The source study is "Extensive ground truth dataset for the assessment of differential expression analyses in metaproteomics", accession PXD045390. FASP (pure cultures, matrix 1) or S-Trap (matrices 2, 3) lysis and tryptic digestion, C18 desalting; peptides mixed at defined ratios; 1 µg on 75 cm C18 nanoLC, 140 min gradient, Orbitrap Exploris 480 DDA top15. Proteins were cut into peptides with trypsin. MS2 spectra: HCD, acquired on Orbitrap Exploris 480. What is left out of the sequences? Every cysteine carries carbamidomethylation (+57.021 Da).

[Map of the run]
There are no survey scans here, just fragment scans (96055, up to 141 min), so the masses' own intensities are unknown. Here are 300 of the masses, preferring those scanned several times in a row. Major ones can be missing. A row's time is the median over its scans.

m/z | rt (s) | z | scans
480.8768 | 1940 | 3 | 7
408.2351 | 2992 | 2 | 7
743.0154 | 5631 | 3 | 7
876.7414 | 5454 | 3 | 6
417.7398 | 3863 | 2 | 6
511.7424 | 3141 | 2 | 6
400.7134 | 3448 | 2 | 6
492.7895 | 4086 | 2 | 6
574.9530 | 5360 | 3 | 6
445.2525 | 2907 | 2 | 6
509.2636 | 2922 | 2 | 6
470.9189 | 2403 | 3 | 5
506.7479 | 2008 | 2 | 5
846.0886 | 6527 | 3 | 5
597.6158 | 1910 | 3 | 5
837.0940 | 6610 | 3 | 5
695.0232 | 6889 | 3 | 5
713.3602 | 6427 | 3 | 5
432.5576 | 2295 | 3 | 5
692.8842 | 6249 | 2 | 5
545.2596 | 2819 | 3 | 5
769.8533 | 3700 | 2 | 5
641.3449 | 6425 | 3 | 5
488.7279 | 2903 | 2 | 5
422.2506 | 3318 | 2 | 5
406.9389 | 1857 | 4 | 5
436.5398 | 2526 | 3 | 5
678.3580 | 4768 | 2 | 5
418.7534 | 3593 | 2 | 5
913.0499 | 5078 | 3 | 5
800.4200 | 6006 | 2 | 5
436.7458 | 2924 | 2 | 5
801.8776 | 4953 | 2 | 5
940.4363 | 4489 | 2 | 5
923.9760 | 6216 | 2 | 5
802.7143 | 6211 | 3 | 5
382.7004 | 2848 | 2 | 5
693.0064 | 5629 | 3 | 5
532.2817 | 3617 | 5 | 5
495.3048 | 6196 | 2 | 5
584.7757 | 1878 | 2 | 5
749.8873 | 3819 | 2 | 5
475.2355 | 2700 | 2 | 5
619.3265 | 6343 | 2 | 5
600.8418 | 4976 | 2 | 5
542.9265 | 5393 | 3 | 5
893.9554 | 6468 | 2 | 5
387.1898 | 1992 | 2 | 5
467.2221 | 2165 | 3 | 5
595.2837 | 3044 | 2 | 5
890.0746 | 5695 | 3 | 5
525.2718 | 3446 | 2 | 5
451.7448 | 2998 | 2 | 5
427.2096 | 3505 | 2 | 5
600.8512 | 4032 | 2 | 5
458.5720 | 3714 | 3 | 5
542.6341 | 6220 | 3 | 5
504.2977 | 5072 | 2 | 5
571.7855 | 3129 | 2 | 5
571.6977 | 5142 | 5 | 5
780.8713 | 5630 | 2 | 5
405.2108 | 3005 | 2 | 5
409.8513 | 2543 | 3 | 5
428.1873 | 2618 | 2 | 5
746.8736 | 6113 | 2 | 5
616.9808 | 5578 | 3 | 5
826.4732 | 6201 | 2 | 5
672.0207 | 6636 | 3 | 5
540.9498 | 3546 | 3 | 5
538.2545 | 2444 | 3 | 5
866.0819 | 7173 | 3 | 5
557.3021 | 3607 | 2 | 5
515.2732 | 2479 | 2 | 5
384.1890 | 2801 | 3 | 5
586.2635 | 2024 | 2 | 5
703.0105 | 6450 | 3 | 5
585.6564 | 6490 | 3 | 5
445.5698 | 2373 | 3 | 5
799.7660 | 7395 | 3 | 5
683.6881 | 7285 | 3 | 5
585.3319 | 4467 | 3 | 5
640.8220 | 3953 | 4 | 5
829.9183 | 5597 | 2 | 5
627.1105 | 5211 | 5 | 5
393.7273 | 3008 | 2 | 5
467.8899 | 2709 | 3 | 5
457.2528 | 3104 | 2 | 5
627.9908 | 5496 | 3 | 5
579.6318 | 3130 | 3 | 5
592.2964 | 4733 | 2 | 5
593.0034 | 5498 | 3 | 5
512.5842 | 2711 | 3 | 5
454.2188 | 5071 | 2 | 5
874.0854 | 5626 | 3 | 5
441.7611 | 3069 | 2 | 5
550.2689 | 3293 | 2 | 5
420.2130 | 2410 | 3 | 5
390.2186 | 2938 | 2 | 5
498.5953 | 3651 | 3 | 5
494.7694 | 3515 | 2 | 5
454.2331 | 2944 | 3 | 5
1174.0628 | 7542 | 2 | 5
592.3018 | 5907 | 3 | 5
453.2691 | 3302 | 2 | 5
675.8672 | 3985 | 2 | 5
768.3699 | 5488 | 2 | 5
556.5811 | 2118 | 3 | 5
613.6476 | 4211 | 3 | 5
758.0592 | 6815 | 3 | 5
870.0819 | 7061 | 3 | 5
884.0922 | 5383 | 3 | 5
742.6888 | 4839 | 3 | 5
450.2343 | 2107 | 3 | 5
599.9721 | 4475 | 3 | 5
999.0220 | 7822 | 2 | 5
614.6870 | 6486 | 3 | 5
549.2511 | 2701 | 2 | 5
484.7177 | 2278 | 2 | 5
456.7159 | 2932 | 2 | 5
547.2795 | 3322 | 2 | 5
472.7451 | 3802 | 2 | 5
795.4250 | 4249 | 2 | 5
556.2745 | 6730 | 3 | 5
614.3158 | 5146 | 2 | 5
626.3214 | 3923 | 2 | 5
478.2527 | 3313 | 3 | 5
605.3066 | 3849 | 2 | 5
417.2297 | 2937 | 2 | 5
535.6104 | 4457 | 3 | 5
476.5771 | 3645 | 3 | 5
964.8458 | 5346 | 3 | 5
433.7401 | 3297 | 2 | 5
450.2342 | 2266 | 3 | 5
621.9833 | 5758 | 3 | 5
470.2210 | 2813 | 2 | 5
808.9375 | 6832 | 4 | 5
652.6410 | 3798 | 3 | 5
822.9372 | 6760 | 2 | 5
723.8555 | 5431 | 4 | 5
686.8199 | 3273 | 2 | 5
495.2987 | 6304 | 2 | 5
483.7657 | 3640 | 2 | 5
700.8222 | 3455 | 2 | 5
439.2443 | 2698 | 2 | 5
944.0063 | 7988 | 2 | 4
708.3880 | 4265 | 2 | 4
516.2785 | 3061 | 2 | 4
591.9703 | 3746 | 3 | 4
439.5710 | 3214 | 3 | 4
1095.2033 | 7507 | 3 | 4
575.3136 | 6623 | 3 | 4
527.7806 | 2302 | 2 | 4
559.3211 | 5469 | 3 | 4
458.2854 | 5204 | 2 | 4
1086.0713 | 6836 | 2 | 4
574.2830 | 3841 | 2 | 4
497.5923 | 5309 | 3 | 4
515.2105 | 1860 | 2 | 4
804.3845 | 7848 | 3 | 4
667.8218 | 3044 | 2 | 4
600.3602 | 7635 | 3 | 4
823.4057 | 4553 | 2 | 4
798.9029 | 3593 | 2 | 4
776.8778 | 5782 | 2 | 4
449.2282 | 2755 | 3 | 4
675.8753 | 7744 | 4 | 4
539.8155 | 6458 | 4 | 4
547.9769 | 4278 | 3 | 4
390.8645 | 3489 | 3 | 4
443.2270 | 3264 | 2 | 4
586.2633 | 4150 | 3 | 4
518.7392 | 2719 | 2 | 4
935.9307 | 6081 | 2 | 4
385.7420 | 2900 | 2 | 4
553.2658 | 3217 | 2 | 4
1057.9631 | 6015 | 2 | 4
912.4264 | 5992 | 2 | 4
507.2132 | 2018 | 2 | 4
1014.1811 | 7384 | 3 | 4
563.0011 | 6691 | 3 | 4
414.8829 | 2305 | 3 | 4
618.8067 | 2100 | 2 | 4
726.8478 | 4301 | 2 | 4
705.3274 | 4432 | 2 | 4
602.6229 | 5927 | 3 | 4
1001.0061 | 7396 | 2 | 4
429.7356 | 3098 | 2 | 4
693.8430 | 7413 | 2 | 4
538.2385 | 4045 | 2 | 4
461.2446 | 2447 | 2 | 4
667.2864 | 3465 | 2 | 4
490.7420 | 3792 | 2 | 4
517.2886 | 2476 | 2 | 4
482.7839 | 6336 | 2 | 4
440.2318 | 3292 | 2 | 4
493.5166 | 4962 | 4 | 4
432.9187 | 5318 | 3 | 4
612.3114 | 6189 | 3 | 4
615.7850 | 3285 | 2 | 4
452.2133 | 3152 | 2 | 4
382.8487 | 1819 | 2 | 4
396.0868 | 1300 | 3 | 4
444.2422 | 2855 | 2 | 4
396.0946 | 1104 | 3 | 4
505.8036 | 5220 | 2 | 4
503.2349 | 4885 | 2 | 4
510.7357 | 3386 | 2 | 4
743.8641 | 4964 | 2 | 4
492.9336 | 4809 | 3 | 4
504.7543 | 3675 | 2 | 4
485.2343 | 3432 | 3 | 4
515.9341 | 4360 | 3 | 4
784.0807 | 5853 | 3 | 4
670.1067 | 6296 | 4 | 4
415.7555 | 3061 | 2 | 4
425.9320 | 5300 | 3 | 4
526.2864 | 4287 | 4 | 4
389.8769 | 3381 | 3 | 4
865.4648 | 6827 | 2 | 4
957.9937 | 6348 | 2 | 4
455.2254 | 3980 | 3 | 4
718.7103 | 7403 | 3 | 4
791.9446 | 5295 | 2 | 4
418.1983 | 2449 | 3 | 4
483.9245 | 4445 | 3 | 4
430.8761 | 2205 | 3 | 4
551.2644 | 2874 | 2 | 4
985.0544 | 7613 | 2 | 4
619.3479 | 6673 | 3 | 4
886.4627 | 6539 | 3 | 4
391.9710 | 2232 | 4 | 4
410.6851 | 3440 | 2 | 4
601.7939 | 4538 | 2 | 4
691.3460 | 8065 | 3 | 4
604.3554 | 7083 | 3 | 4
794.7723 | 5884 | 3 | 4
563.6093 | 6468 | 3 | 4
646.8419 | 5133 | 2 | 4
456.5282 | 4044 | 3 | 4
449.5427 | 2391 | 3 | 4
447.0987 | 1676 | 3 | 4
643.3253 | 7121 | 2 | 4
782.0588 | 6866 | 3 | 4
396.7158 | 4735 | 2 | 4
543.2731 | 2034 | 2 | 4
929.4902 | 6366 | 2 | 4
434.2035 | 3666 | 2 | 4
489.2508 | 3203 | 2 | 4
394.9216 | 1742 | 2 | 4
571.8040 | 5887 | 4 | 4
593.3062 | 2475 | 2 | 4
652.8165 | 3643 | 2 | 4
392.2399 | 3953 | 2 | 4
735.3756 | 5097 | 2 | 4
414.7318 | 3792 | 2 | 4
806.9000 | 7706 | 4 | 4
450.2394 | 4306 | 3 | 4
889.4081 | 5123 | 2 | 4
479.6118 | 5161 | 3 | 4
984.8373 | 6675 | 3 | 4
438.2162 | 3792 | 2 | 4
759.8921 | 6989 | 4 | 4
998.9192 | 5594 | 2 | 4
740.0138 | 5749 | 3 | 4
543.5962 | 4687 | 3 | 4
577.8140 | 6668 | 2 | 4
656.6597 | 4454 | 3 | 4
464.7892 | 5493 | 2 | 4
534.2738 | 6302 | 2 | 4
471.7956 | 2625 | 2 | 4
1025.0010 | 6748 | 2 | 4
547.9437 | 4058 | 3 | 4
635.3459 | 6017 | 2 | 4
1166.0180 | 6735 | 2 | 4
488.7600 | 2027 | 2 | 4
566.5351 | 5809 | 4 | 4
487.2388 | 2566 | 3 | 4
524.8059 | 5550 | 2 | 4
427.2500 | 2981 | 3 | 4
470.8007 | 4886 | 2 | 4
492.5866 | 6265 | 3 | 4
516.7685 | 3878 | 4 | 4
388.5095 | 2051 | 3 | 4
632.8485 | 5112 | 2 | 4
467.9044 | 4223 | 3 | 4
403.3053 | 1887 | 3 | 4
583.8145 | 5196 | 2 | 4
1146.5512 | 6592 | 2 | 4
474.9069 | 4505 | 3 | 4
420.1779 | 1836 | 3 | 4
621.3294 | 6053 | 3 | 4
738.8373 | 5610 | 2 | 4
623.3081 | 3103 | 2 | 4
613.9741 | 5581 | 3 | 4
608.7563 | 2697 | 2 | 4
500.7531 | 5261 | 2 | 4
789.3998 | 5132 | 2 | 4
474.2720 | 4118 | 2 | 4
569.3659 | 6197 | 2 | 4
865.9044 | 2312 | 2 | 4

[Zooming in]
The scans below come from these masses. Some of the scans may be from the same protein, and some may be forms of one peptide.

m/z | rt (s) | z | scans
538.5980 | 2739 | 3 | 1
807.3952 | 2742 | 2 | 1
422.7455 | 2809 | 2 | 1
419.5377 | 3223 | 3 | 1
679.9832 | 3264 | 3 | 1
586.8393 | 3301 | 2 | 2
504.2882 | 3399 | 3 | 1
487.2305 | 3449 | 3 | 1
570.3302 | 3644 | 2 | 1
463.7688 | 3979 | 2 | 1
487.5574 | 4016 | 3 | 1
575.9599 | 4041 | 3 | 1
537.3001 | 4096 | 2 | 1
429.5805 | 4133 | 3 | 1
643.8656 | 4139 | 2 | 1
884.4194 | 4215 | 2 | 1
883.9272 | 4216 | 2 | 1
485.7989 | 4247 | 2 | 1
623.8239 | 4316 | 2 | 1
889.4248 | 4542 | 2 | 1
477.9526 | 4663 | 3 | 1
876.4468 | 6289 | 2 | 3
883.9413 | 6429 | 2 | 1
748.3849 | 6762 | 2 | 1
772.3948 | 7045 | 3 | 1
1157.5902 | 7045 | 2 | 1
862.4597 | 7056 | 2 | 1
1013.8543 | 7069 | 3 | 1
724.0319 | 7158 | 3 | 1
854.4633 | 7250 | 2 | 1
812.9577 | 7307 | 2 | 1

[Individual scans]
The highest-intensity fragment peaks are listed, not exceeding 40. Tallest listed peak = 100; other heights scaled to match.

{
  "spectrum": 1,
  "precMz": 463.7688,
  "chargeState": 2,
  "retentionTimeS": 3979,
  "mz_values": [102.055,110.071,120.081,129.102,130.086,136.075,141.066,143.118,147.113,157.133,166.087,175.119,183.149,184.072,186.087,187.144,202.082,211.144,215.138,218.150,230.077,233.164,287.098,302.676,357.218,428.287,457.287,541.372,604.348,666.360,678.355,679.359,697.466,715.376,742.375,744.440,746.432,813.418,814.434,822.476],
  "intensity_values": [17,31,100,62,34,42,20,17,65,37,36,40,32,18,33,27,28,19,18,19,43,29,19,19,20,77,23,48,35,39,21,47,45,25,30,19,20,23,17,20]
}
Best candidate: NDGVLPLAK (confident, 99%)
Protein: Beta-D-glucoside glucohydrolase (pRL120344, Q1M4B6, Rhizobium johnstonii)
What each peak is:
mz,ion
428.287,y4
147.113,y1
129.102,y1-H2O
541.372,y5
697.466,y7
230.077,b2
130.086,y1-NH3
202.082,a2
218.150,y2
287.098,b3

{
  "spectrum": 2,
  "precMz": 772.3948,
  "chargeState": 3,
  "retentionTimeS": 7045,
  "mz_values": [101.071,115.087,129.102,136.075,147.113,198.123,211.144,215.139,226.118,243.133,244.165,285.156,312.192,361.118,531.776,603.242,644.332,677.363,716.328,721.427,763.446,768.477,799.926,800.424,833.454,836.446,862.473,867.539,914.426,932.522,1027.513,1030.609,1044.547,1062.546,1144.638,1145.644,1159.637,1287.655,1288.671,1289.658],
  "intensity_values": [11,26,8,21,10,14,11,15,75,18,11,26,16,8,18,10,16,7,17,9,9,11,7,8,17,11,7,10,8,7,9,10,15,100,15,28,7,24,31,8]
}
Best candidate: LEMNDLPLTPQPEDGVLYAAK with an M+1 precursor (fairly confident, 85%); anything else (doubtful, 15%)
Protein: Methionyl-tRNA formyltransferase (fmt, Q1MM78, Rhizobium johnstonii)
What each peak is:
mz,ion
1062.546,y10
226.118,PQ internal
1287.655,y12
136.075,Imm-Y
243.133,b2
531.776,y10++
716.328,b6
312.192,PLT internal
644.332,y12++
215.139,a2
198.123,PQ-CO internal
836.446,y8
211.144,LP internal
101.071,Imm-Q
603.242,b5
147.113,y1
1027.513,b9
721.427,y7
361.118,MND internal
129.102,y1-H2O
800.424,y15++ isotope
799.926,y15++

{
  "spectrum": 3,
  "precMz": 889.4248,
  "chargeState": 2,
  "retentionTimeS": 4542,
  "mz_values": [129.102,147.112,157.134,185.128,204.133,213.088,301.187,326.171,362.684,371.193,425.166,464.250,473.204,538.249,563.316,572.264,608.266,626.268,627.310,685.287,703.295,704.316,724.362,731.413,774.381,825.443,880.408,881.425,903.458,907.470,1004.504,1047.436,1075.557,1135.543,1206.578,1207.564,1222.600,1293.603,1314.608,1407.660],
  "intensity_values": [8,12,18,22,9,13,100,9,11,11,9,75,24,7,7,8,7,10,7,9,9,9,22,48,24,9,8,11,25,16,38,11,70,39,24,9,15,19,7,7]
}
Best candidate: ALADNSAMTGDPAVYPGK (confident, 99%)
Protein: Beta-D-glucoside glucohydrolase (pRL120344, Q1M4B6, Rhizobium johnstonii)
What each peak is:
mz,ion
301.187,y3
464.250,y4
731.413,y7
1135.543,y11
1004.504,y10
903.458,y9
1206.578,y12
185.128,b2
1293.603,y13
157.134,a2
213.088,DP internal
147.112,y1
371.193,b4
1047.436,b11
626.268,b7-NH3
204.133,y2
129.102,y1-H2O
572.264,b6
880.408,prec-H2O++
1407.660,y14
563.316,y5
1314.608,b14

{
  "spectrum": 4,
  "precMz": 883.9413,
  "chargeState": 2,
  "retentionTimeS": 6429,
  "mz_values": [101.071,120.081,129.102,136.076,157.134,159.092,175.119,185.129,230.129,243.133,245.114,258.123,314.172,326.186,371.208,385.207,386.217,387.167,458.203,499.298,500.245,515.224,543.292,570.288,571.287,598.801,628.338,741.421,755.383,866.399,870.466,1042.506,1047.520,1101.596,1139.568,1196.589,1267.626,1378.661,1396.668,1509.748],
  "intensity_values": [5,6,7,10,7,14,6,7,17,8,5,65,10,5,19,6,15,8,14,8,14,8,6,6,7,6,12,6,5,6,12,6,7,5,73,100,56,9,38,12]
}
Best candidate: WAIEAGPGDELEIGGPR (confident, 99%)
Protein: Siderophore interacting protein (RL2916, Q1MF68, Rhizobium johnstonii)
What each peak is:
mz,ion
1196.589,y12
1139.568,y11
258.123,b2
1267.626,y13
1396.668,y14
371.208,b3
230.129,a2
386.217,y4
159.092,Imm-W
500.245,b4
628.338,y6
1509.748,y15
870.466,y8
314.172,AIE internal
1378.661,y14-H2O
243.133,IE internal
499.298,y5
571.287,b5
185.129,AI internal
157.134,AI-CO internal
1042.506,y10
385.207,AIEA internal
175.119,y1
570.288,y11++
543.292,a5
741.421,y7
598.801,y12++
755.383,y15++

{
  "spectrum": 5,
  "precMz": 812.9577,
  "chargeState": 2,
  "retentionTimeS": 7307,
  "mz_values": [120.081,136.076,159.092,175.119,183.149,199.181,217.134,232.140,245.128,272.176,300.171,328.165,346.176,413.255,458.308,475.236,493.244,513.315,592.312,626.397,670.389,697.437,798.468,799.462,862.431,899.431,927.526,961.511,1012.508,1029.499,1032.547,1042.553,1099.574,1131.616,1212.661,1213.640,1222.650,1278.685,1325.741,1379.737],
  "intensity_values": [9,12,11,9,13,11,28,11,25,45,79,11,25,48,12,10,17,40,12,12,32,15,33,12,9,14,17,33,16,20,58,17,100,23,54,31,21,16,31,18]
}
Best candidate: WLLIGDETALPAIGR (confident, 99%)
Protein: Siderophore interacting protein (RL2916, Q1MF68, Rhizobium johnstonii)
What each peak is:
mz,ion
1099.574,y11
300.171,b2
1212.661,y12
413.255,b3
272.176,a2
513.315,y5
1325.741,y13
927.526,y9
1042.553,y10
697.437,y7
626.397,y6
159.092,Imm-W
232.140,y2
175.119,y1
Further peaks fit a co-eluting peptide: LPQNVNFSEIAPILCAGVTTYK, 3+, precursor 812.43. Ions: y8 899.431, y9 1012.508, b9 1029.499, y11 1222.650

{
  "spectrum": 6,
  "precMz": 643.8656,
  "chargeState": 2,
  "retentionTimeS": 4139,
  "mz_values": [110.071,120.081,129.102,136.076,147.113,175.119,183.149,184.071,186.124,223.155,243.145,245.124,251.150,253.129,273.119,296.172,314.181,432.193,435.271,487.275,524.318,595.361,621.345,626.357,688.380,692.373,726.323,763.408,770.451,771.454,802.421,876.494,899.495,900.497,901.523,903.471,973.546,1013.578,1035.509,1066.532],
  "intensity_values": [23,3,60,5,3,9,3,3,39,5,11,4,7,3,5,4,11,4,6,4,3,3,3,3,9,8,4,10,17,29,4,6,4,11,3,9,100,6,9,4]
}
Best candidate: AGGKPLAAADFLR (confident, 99%)
Protein: Methionyl-tRNA formyltransferase (fmt, Q1MM78, Rhizobium johnstonii)
What each peak is:
mz,ion
973.546,y9
243.145,GGK internal
314.181,b4
763.408,y7
175.119,y1
692.373,y6
435.271,y3
876.494,y8
296.172,b4-H2O
487.275,y9++
524.318,b6
595.361,b7
120.081,Imm-F
Further peaks fit a co-eluting peptide: HM(ox)GLVGDHYTNPMTLAR, 3+, precursor 643.64. Ions: y6 688.380, b7 726.323, y7 802.421, y8 903.471, y9 1066.532

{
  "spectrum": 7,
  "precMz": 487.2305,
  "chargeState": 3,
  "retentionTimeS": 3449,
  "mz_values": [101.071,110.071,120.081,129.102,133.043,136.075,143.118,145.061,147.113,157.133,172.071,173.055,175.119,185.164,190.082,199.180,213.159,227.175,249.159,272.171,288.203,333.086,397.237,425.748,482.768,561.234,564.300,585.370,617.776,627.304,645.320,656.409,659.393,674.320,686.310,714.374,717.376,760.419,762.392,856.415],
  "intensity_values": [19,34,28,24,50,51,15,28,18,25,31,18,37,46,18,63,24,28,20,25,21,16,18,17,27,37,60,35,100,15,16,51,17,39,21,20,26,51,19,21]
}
Best candidate: DGCYNGHASLLPR (confident, 99%)
Protein: Methionyl-tRNA formyltransferase (fmt, Q1MM78, Rhizobium johnstonii)
What each peak is:
mz,ion
564.300,y10++
136.075,Imm-Y
656.409,y6
133.043,Imm-C(cam)
175.119,y1
585.370,y5
110.071,Imm-H
145.061,a2
482.768,y9++
272.171,y2
173.055,b2
397.237,y7++
425.748,y8++
333.086,b3

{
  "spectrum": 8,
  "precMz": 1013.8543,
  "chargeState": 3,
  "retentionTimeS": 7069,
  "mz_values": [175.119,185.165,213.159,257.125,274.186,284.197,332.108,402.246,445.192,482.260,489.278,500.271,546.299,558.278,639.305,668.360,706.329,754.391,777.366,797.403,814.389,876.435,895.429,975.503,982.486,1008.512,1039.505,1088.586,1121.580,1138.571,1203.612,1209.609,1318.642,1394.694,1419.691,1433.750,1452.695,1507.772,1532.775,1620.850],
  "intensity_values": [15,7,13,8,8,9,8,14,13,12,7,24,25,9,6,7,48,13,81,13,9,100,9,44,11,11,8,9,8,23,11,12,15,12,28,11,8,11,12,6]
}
Best candidate: VLASEPAEGQGVAGQLLTDDLVVACGSGAVR (confident, 99%)
Protein: Methionyl-tRNA formyltransferase (fmt, Q1MM78, Rhizobium johnstonii)
What each peak is:
mz,ion
876.435,y9
777.366,y8
706.329,y7
975.503,y10
1419.691,y14
546.299,y6
500.271,b5
1138.571,b12
1318.642,y13
175.119,y1
402.246,y4
213.159,b2
797.403,b8
445.192,LTDD internal
1394.694,b15
1209.609,b13
482.260,b5-H2O
1532.775,y15
1507.772,b16
1203.612,y12
982.486,b10
1088.586,y11
284.197,b3
332.108,TDD internal
1039.505,b11
274.186,y2
257.125,AGQ internal
489.278,y5
185.165,a2
668.360,b7
1620.850,b17

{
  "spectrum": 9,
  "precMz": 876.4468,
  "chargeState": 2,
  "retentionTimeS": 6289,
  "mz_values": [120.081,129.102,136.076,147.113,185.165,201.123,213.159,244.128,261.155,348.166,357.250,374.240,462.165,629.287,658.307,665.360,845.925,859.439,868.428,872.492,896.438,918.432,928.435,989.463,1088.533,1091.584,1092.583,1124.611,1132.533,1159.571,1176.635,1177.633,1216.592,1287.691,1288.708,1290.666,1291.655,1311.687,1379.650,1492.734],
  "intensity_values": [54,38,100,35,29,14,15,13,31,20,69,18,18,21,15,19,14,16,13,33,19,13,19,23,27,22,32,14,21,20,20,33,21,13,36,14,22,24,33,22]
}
Best candidate: not identified
Part of the spectrum fits: LREDDFAAAVAGYLNK, 2+, precursor 876.96. Ions: y1 147.113, y2 261.155, y3 374.240, b5 629.287, y6 665.360, b8 918.432, b9 989.463, b10 1088.533, y11 1124.611, b11 1159.571, b12 1216.592, b13 1379.650, b14 1492.734

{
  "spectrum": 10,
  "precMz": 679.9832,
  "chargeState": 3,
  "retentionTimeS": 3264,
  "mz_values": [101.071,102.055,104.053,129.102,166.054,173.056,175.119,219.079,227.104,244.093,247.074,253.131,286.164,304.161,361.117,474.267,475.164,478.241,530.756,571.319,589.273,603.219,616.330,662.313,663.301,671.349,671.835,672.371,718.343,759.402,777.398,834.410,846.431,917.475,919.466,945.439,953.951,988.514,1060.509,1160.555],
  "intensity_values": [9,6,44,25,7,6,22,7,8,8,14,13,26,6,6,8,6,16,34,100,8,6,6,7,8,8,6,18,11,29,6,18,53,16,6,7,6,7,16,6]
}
Best candidate: MDNNQFKDQASSTPGIER (confident, 99%)
Protein: Siderophore interacting protein (RL2916, Q1MF68, Rhizobium johnstonii)
What each peak is:
mz,ion
571.319,y5
846.431,y8
104.053,Imm-M
759.402,y7
286.164,y5++
175.119,y1
672.371,y6
917.475,y9
247.074,b2
101.071,Imm-Q
474.267,y4
244.093,DQ internal
219.079,a2
945.439,y17-NH3++
102.055,Imm-E
361.117,b3
1160.555,y11
953.951,y17++
475.164,b4
603.219,b5
304.161,y2

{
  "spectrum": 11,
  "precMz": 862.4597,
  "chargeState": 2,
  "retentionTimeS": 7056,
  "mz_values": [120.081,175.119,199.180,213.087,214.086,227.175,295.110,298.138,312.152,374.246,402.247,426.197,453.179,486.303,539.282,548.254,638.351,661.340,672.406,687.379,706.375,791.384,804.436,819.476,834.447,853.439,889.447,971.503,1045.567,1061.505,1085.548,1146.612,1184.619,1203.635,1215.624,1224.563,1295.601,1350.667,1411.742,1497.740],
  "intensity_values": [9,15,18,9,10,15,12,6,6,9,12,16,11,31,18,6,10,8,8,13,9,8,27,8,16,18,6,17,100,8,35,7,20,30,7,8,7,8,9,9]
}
Best candidate: IIFM(ox)GTPEFSVPTLR (confident, 99%)
Protein: Methionyl-tRNA formyltransferase (fmt, Q1MM78, Rhizobium johnstonii)
What each peak is:
mz,ion
1045.567,y9
486.303,y4
1203.635,y11
199.180,a2
227.175,b2
175.119,y1
295.110,FM(ox) internal
453.179,FM(ox)GT internal
374.246,b3
120.081,Imm-F
1497.740,y13
1350.667,y12
661.340,b6-H2O
672.406,y6
819.476,y7
1146.612,y10

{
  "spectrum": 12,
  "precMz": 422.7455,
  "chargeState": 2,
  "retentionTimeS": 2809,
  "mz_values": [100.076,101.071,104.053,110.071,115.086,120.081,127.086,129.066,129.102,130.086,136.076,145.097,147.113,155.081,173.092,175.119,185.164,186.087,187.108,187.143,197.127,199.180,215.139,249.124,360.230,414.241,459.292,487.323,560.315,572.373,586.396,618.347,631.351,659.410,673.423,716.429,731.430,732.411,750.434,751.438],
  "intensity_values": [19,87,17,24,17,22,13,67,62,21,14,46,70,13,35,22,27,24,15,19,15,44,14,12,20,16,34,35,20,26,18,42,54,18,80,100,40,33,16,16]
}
Best candidate: GAGSLVGGVK (confident, 99%)
Protein: Beta-D-glucoside glucohydrolase (pRL120344, Q1M4B6, Rhizobium johnstonii)
What each peak is:
mz,ion
716.429,y8
101.071,a2
147.113,y1
129.066,b2
129.102,y1-H2O
459.292,y5
572.373,y6
186.087,b3
130.086,y1-NH3
659.410,y7

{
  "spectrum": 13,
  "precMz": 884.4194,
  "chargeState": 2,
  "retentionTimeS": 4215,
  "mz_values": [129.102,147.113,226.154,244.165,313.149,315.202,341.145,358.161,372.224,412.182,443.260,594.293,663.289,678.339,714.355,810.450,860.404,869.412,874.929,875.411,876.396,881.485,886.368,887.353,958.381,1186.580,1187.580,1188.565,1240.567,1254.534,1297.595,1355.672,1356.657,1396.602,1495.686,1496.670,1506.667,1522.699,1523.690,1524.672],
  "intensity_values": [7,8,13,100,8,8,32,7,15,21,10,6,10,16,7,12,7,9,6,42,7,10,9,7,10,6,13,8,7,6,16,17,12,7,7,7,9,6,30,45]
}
Best candidate: EVEIGPNMTAGELHDR (tentative, 60%); anything else (tentative, 40%)
Protein: Methionyl-tRNA formyltransferase (fmt, Q1MM78, Rhizobium johnstonii), if the peptide is right
What each peak is:
mz,ion
875.411,prec-H2O++
1297.595,y12
358.161,b3
1240.567,y11
1522.699,y14-NH3

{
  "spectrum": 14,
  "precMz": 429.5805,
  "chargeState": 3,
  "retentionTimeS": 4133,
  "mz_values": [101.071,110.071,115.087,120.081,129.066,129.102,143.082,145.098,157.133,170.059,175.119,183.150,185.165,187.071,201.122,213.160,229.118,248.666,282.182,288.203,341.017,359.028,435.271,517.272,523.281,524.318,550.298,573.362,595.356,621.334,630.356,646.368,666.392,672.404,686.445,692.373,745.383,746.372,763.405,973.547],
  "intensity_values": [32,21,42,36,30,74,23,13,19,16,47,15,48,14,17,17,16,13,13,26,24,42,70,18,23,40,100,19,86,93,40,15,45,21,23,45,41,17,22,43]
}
Same neutral mass as scan 6, at another charge and at about the same time. The peaks in common include scan 6's b6, b7, y1, y3, y6, y7 and y9.
Best candidate: AGGKPLAAADFLR (confident, 99%)
Protein: Methionyl-tRNA formyltransferase (fmt, Q1MM78, Rhizobium johnstonii)
What each peak is:
mz,ion
550.298,y4
621.334,y5
595.356,b7
435.271,y3
175.119,y1
692.373,y6
666.392,b8
973.547,y9
115.087,AA-CO internal
524.318,b6
120.081,Imm-F
101.071,a2
129.066,b2
288.203,y2
143.082,AA internal
763.405,y7
187.071,AD internal
282.182,PLA internal

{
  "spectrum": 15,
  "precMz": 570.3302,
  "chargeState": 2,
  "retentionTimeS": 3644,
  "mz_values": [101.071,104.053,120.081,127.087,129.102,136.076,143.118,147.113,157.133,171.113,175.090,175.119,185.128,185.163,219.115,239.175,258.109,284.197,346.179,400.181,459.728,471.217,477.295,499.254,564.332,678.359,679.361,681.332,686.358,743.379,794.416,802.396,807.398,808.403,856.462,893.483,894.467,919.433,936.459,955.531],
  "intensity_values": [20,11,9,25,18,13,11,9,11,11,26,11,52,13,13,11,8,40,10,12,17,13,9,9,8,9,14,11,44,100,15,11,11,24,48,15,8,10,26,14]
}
Best candidate: IAVIGPNAASAR (fairly confident, 90%)
Protein: Beta-D-glucoside glucohydrolase (pRL120344, Q1M4B6, Rhizobium johnstonii)
What each peak is:
mz,ion
743.379,y8
185.128,b2
856.462,y9
686.358,y7
284.197,b3
955.531,y10
157.133,a2
175.119,y1
171.113,AV internal
143.118,AV-CO internal

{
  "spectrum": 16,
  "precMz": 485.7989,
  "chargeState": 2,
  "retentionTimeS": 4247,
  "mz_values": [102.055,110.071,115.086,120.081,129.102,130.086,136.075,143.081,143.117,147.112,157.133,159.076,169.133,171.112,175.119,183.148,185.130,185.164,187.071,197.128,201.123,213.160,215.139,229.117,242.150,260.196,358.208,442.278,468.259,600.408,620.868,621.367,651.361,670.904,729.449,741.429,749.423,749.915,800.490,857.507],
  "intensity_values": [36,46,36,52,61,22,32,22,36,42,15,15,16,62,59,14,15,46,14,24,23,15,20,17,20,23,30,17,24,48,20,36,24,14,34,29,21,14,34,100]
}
Best candidate: LGAEGAVLLK (confident, 99%)
Protein: Beta-D-glucoside glucohydrolase (pRL120344, Q1M4B6, Rhizobium johnstonii)
What each peak is:
mz,ion
857.507,y9
171.112,b2
129.102,y1-H2O
600.408,y6
147.112,y1
143.117,a2
102.055,Imm-E
729.449,y7
800.490,y8
260.196,y2
130.086,y1-NH3
242.150,b3

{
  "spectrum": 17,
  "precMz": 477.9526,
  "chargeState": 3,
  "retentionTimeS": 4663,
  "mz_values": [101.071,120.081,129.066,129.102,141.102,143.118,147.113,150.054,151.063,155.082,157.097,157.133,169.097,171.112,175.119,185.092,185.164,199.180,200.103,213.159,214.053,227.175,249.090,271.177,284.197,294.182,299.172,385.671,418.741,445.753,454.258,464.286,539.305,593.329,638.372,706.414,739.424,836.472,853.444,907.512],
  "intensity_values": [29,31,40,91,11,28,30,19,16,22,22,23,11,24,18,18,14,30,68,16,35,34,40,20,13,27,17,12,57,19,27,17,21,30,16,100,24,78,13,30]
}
Best candidate: GAAVLLAPTVNIHR (confident, 99%)
Protein: Beta-D-glucoside glucohydrolase (pRL120344, Q1M4B6, Rhizobium johnstonii)
What each peak is:
mz,ion
836.472,y7
200.103,b3
418.741,y7++
129.066,b2
907.512,y8
101.071,a2
454.258,y8++
739.424,y6
539.305,y4
271.177,a4
175.119,y1
299.172,b4
638.372,y5
284.197,AVL internal
Further peaks fit a co-eluting peptide: TM(ox)IEGIFK, 2+, precursor 477.75. Ions: y1 147.113, b2 249.090, y2 294.182, y4 464.286, y5 593.329, y6 706.414, y7 853.444

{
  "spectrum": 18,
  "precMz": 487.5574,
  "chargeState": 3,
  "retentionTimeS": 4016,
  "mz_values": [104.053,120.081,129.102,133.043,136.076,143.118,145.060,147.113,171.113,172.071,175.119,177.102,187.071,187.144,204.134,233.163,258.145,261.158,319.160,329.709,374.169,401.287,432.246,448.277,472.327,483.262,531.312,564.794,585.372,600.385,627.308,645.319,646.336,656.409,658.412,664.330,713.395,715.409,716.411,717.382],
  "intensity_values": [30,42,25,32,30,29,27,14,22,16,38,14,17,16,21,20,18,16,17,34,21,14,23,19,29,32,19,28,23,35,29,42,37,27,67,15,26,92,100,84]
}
Compared with scan 7, this peptide measures about 0.98 Da heavier. Recurring here: that scan's y1, y5 and y6. Moved by the same mass, divided by the ion's charge: that scan's y9++ to 483.262, y10++ to 564.794.
Best candidate: DGCYN(deam)GHASLLPR (leaning, 75%); anything else (doubtful, 25%)
Protein: Methionyl-tRNA formyltransferase (fmt, Q1MM78, Rhizobium johnstonii), if the peptide is right
What each peak is:
mz,ion
175.119,y1
483.262,y9++
133.043,Imm-C(cam)
136.076,Imm-Y
564.794,y10++
656.409,y6
145.060,a2
585.372,y5

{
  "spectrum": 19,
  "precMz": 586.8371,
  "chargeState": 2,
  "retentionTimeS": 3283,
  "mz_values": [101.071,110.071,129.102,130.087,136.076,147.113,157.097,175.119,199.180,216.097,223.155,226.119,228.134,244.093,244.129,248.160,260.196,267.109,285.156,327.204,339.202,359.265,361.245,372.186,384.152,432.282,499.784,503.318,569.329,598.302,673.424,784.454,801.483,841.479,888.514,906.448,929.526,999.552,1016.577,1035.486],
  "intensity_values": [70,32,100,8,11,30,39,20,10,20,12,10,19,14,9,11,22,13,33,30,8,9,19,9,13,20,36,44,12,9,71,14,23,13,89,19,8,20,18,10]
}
Best candidate: GVQSQGIAATIK (confident, 99%)
Protein: Beta-D-glucoside glucohydrolase (pRL120344, Q1M4B6, Rhizobium johnstonii)
What each peak is:
mz,ion
129.102,a2
888.514,y9
673.424,y7
101.071,Imm-Q
503.318,y5
157.097,b2
499.784,y10-H2O++
285.156,b3
147.113,y1
801.483,y8
260.196,y2
999.552,y10-NH3
216.097,QS internal
432.282,y4
228.134,VQ internal
361.245,y3
1016.577,y10
784.454,y8-NH3
226.119,AAT-H2O internal
244.129,AAT internal
372.186,b4
130.087,y1-NH3

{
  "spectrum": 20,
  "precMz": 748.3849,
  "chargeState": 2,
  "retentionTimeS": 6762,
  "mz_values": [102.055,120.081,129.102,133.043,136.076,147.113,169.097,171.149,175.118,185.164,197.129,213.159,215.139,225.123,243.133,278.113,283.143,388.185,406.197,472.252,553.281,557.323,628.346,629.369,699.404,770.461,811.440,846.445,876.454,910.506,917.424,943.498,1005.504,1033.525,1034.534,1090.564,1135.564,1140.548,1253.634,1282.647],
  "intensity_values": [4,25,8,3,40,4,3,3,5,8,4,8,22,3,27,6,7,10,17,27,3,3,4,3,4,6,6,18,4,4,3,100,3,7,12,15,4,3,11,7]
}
Best candidate: EIYFPPFEQAVR (fairly confident, 90%)
Protein: Beta-D-glucoside glucohydrolase (pRL120344, Q1M4B6, Rhizobium johnstonii)
What each peak is:
mz,ion
943.498,y8
136.076,Imm-Y
472.252,y8++
243.133,b2
120.081,Imm-F
215.139,a2
846.445,y7
406.197,b3
1090.564,y9
1253.634,y10
388.185,b3-H2O
175.118,y1
102.055,a1
225.123,b2-H2O

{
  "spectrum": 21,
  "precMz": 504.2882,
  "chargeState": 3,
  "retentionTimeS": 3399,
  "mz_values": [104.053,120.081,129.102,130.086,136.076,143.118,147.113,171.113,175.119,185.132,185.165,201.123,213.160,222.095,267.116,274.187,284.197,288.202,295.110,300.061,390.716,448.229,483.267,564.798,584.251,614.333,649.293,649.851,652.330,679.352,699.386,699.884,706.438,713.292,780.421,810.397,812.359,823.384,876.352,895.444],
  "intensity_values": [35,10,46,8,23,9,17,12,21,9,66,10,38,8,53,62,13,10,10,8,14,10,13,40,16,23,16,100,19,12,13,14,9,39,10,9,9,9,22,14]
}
Best candidate: IVAVYTQPPRPGGR (fairly confident, 90%)
Protein: Methionyl-tRNA formyltransferase (fmt, Q1MM78, Rhizobium johnstonii)
What each peak is:
mz,ion
649.851,y12++
185.165,a2
564.798,y10++
213.160,b2
614.333,y11++
136.076,Imm-Y
175.119,y1
699.884,y13++ isotope
483.267,y9++
284.197,b3
699.386,y13++

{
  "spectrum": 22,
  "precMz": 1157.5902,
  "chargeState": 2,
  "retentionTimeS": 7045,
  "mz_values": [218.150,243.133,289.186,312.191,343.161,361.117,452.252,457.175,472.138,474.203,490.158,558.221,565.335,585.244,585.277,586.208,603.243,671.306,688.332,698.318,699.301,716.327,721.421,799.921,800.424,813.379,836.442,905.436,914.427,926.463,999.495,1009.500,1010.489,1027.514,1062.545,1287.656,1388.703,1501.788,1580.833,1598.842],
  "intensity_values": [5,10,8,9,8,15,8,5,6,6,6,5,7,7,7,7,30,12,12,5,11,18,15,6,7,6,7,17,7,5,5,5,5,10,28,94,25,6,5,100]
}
Best candidate: LEMNDLPLTPQPDEGVLYAAK (leaning, 70%); LEMNDLPLTPQPEDGVLYAAK (doubtful, 20%)
The evidence is split between these peptides.
What each peak is (top candidate):
mz,ion
1598.842,y15
1287.656,y12
603.243,b5
1062.545,y10
1388.703,y13
716.327,b6
721.421,y7
361.117,MND internal
688.332,a6
699.301,b6-NH3
1027.514,b9
243.133,b2
312.191,PLT internal
452.252,y4
343.161,NDL internal
289.186,y3
565.335,y5
800.424,y15++ isotope
490.158,EMND internal
799.921,y15++
474.203,MNDL internal
1501.788,y14
813.379,b7
218.150,y2
1010.489,b9-NH3
1580.833,y15-H2O
698.318,b6-H2O
926.463,b8
1009.500,b9-H2O

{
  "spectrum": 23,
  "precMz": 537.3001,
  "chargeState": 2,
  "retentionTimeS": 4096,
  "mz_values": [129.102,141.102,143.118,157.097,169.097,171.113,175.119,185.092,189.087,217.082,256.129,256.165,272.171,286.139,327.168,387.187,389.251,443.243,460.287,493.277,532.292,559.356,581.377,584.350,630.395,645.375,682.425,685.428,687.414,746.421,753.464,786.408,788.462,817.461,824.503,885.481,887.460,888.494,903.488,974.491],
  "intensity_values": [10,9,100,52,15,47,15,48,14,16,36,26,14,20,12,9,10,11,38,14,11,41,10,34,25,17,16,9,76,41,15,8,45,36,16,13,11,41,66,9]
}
Best candidate: GLDTGAVALTR (confident, 99%)
Protein: Methionyl-tRNA formyltransferase (fmt, Q1MM78, Rhizobium johnstonii)
What each peak is:
mz,ion
143.118,a2
687.414,y7
903.488,y9
171.113,b2
788.462,y8
559.356,y5
460.287,y4
630.395,y6
286.139,b3
217.082,DT internal
175.119,y1
189.087,DT-CO internal
885.481,y9-H2O
443.243,y9-H2O++
389.251,y3
387.187,b4
Further peaks fit a co-eluting peptide: SPAATLM(ox)IPR, 2+, precursor 536.80. Ions: b2 185.092, b3 256.129, y2 272.171, b4 327.168, y4 532.292, y5 645.375, y6 746.421, y7 817.461, y8 888.494

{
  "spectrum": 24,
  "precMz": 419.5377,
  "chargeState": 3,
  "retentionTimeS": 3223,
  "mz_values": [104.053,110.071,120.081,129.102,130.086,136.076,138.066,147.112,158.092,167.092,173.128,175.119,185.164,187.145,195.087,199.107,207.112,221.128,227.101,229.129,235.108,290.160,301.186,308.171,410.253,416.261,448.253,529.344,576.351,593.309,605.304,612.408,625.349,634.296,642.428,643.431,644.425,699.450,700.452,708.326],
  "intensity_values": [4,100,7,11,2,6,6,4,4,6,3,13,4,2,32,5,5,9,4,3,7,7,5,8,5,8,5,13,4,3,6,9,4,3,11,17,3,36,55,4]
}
Best candidate: LTVDGHDGWTR (tentative, 60%); anything else (tentative, 40%)
Protein: Beta-D-glucoside glucohydrolase (pRL120344, Q1M4B6, Rhizobium johnstonii), if the peptide is right
What each peak is:
mz,ion
110.071,Imm-H
175.119,y1
605.304,b6-H2O
158.092,y1-NH3
634.296,y5
187.145,a2
Further peaks fit a co-eluting peptide: HGLLGLAR, 2+, precursor 418.76. Ions: b2 195.087, b3 308.171, y4 416.261, y5 529.344, y6 642.428, y7 699.450

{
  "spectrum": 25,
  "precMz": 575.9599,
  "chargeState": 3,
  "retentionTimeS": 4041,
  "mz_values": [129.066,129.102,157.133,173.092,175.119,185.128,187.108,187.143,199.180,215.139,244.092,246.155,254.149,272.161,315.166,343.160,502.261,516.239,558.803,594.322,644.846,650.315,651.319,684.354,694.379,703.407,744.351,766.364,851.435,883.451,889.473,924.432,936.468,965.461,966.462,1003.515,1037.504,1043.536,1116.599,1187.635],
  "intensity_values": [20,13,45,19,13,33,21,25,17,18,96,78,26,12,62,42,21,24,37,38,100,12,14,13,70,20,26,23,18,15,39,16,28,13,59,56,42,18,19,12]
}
Best candidate: KPDLTEQAVDLPEDR (fairly confident, 90%)
Protein: Beta-D-glucoside glucohydrolase (pRL120344, Q1M4B6, Rhizobium johnstonii)
What each peak is:
mz,ion
315.166,y5++
744.351,y6
516.239,y4
883.451,b8
175.119,y1
684.354,b6

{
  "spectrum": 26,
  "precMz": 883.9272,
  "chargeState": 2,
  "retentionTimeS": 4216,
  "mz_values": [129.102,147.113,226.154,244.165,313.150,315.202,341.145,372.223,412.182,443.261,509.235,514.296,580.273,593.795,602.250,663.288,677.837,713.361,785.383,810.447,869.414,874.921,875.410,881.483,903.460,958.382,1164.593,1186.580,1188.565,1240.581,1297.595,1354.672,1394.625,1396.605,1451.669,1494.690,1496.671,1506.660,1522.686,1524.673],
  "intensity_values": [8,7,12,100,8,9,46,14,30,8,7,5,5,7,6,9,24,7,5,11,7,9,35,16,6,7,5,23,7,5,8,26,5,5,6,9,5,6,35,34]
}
Best candidate: QVEIGPNMTAGELHDR (tentative, 60%); LREQWGDKPCDHPK with an M+1 precursor (doubtful, 20%); anything else (doubtful, 20%)
The evidence is split between these peptides.
Protein: a variant or close relative of Methionyl-tRNA formyltransferase (fmt, Q1MM78, Rhizobium johnstonii), if the peptide is right
What each peak is (top candidate):
mz,ion
1522.686,y14-NH3
875.410,prec-NH3++
874.921,prec-H2O++
1297.595,y12
869.414,b8
1240.581,y11

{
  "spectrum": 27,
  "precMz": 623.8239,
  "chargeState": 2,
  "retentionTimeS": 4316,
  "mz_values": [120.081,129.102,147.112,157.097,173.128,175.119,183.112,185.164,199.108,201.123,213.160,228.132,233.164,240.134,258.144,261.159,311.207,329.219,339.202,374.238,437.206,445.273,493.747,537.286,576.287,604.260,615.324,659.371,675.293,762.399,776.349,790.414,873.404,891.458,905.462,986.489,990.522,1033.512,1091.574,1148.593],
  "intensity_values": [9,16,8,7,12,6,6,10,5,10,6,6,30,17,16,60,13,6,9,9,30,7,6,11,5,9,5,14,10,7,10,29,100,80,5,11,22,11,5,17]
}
Best candidate: IFIPTAGGGEER (confident, 99%)
Protein: Siderophore interacting protein (RL2916, Q1MF68, Rhizobium johnstonii)
What each peak is:
mz,ion
873.404,y9
261.159,b2
437.206,y9++
233.164,a2
986.489,y10
776.349,y8
120.081,Imm-F
604.260,y6
493.747,y10++
175.119,y1
199.108,PT internal
Further peaks fit a co-eluting peptide: VGTVTMDVAGAVK, 2+, precursor 624.34. Ions: y1 147.112, b2 157.097, b3 258.144, y4 374.238, y5 445.273, y7 659.371, y8 790.414, y9 891.458, y10 990.522, y11 1091.574, y12 1148.593

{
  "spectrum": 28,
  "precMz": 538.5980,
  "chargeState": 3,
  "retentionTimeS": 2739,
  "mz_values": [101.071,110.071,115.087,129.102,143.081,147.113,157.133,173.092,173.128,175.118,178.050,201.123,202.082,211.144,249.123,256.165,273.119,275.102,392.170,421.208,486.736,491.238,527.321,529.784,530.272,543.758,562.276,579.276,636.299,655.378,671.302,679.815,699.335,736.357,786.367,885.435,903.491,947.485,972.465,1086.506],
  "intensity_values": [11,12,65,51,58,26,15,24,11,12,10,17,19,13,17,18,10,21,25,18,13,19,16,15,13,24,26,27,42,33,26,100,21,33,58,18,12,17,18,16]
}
Best candidate: AALSNANSVSHAVGCR (confident, 99%)
Protein: Beta-D-glucoside glucohydrolase (pRL120344, Q1M4B6, Rhizobium johnstonii)
What each peak is:
mz,ion
679.815,y13++
115.087,a2
143.081,b2
786.367,y7
636.299,y12++
736.357,y14++
579.276,y11++
562.276,y5
671.302,y13-NH3++
392.170,y3
543.758,y10++
699.335,y6
202.082,SN internal
491.238,y4
885.435,y8
256.165,b3
972.465,y9
201.123,LS internal
1086.506,y10
486.736,y9++
110.071,Imm-H
175.118,y1
173.128,LS-CO internal
273.119,SNA internal

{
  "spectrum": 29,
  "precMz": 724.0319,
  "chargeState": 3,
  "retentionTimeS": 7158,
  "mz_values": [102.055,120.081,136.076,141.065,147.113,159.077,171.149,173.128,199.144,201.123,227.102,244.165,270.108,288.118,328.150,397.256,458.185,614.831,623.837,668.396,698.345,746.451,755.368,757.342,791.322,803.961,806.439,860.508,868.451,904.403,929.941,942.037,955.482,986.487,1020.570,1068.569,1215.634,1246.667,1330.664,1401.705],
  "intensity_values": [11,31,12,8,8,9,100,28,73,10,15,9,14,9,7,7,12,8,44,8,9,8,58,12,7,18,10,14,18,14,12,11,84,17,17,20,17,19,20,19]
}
Best candidate: VVLGGDDLADFISLGADDHIK (fairly confident, 90%)
Protein: Siderophore interacting protein (RL2916, Q1MF68, Rhizobium johnstonii)
What each peak is:
mz,ion
171.149,a2
955.482,b10
199.144,b2
755.368,y7
120.081,Imm-F
173.128,IS-CO internal
1068.569,y10
1330.664,y12
1401.705,y13
868.451,y8
986.487,y19++
1215.634,b12
929.941,y18++
201.123,IS internal
698.345,y6
147.113,y1
397.256,y3

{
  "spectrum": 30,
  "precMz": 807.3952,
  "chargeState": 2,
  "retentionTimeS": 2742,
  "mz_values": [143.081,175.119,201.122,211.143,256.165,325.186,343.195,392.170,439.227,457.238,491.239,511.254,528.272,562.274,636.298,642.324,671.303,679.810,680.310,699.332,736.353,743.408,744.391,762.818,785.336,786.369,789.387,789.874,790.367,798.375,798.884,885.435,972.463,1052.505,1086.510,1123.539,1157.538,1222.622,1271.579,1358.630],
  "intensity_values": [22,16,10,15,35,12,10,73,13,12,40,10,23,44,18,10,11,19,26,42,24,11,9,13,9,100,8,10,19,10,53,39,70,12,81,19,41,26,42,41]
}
Same neutral mass as scan 28, in a different charge state and at about the same time. The peaks in common include scan 28's y6, y7, y8, y9, y10, y12++, y13++ and y14++.
Best candidate: AALSNANSVSHAVGCR (confident, 99%)
Protein: Beta-D-glucoside glucohydrolase (pRL120344, Q1M4B6, Rhizobium johnstonii)
What each peak is:
mz,ion
786.369,y7
1086.510,y10
392.170,y3
972.463,y9
798.884,prec-NH3++
562.274,y5
1271.579,y12
699.332,y6
1157.538,y11
1358.630,y13
491.239,y4
885.435,y8
256.165,b3
1222.622,b13
680.310,y13++ isotope
736.353,y14++
528.272,b6
143.081,b2
1123.539,b12
679.810,y13++
636.298,y12++
175.119,y1
439.227,b5-H2O
457.238,b5
1052.505,b11
325.186,b4-H2O
671.303,y13-NH3++
343.195,b4
201.122,LS internal
798.375,prec-H2O++
511.254,b6-NH3
642.324,b7

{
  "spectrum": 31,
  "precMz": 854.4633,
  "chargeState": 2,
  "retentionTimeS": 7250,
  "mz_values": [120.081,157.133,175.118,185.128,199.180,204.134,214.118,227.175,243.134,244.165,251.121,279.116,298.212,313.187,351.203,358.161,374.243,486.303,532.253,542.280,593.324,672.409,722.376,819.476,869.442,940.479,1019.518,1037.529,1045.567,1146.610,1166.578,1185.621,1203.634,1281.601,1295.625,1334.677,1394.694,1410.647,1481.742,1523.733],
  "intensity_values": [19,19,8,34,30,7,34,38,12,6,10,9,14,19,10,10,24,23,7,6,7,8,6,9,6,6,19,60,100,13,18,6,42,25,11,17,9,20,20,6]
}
Against scan 11, this peptide measures about 15.99 Da lighter. Shared peaks include scan 11's b3, y1, y4, y6, y7, y9, y10 and y11. Moved by the same mass: that scan's y12 to 1334.677, y13 to 1481.742.
Best candidate: IIFMGTPEFSVPTLR (confident, 99%)
Protein: Methionyl-tRNA formyltransferase (fmt, Q1MM78, Rhizobium johnstonii)
What each peak is:
mz,ion
1045.567,y9
1203.634,y11
227.175,b2
199.180,a2
374.243,b3
486.303,y4
1481.742,y13
120.081,Imm-F
1334.677,y12
1146.610,y10
251.121,FM-CO internal
819.476,y7
279.116,FM internal
175.118,y1
672.409,y6
1185.621,y11-H2O
Further peaks fit a co-eluting peptide: VNVVEFPWSELYPK, 2+, precursor 853.94. Ions: b2 214.118, y2 244.165, b3 313.187, y8 1019.518, y10 1295.625, y11 1394.694

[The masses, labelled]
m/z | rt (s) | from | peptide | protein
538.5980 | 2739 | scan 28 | AALSNANSVSHAVGCR | Beta-D-glucoside glucohydrolase (Q1M4B6)
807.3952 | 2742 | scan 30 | AALSNANSVSHAVGCR | Beta-D-glucoside glucohydrolase (Q1M4B6)
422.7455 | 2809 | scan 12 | GAGSLVGGVK | Beta-D-glucoside glucohydrolase (Q1M4B6)
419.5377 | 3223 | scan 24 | LTVDGHDGWTR (uncertain) | Beta-D-glucoside glucohydrolase (Q1M4B6), if the peptide is right
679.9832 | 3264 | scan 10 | MDNNQFKDQASSTPGIER | Siderophore interacting protein (Q1MF68)
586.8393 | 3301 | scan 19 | GVQSQGIAATIK | Beta-D-glucoside glucohydrolase (Q1M4B6)
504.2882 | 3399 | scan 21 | IVAVYTQPPRPGGR | fmt
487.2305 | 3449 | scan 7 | DGCYNGHASLLPR | fmt
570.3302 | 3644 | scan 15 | IAVIGPNAASAR | Beta-D-glucoside glucohydrolase (Q1M4B6)
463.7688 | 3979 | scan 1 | NDGVLPLAK | Beta-D-glucoside glucohydrolase (Q1M4B6)
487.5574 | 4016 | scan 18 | DGCYN(deam)GHASLLPR (uncertain) | fmt, if the peptide is right
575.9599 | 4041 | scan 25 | KPDLTEQAVDLPEDR | Beta-D-glucoside glucohydrolase (Q1M4B6)
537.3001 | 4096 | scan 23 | GLDTGAVALTR | fmt
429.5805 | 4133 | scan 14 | AGGKPLAAADFLR | fmt
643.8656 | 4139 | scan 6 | AGGKPLAAADFLR | fmt
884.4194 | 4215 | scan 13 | EVEIGPNMTAGELHDR (uncertain) | fmt, if the peptide is right
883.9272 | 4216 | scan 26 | QVEIGPNMTAGELHDR (uncertain) | a variant or close relative of fmt, if the peptide is right
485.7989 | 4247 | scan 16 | LGAEGAVLLK | Beta-D-glucoside glucohydrolase (Q1M4B6)
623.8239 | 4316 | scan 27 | IFIPTAGGGEER | Siderophore interacting protein (Q1MF68)
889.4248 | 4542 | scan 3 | ALADNSAMTGDPAVYPGK | Beta-D-glucoside glucohydrolase (Q1M4B6)
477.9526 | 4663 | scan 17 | GAAVLLAPTVNIHR | Beta-D-glucoside glucohydrolase (Q1M4B6)
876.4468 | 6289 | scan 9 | not assigned | -
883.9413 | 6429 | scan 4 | WAIEAGPGDELEIGGPR | Siderophore interacting protein (Q1MF68)
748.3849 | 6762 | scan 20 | EIYFPPFEQAVR | Beta-D-glucoside glucohydrolase (Q1M4B6)
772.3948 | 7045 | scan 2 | LEMNDLPLTPQPEDGVLYAAK with an M+1 precursor | fmt
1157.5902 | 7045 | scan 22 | LEMNDLPLTPQPDEGVLYAAK (uncertain) | -
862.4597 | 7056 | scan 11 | IIFM(ox)GTPEFSVPTLR | fmt
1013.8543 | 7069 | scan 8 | VLASEPAEGQGVAGQLLTDDLVVACGSGAVR | fmt
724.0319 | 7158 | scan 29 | VVLGGDDLADFISLGADDHIK | Siderophore interacting protein (Q1MF68)
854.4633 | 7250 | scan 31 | IIFMGTPEFSVPTLR | fmt
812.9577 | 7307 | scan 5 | WLLIGDETALPAIGR | Siderophore interacting protein (Q1MF68)

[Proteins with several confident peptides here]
- Scans 1, 3, 12, 15, 16, 17, 19, 20, 25, 28 and 30: 10 peptides of Beta-D-glucoside glucohydrolase (pRL120344, Q1M4B6, Rhizobium johnstonii). These scans cover residues 48-57, 91-104, 132-143, 168-179, 286-300, 306-324, 330-341, 364-379 and 642-659 of its 827 residues. Scan 24 may belong here too.
- Scans 2, 6, 7, 8, 11, 14, 21, 23 and 31: 7 peptides of Methionyl-tRNA formyltransferase (fmt, Q1MM78, Rhizobium johnstonii). These scans cover residues 13-27, 36-49, 112-124, 152-162, 194-214, 259-289 and 296-308 of its 319 residues. Scans 13, 18 and 26 may belong here too.
- Scans 4, 5, 10, 27 and 29: 5 peptides of Siderophore interacting protein (RL2916, Q1MF68, Rhizobium johnstonii). These scans cover residues 1-18, 43-75, 105-121 and 133-147 of its 256 residues.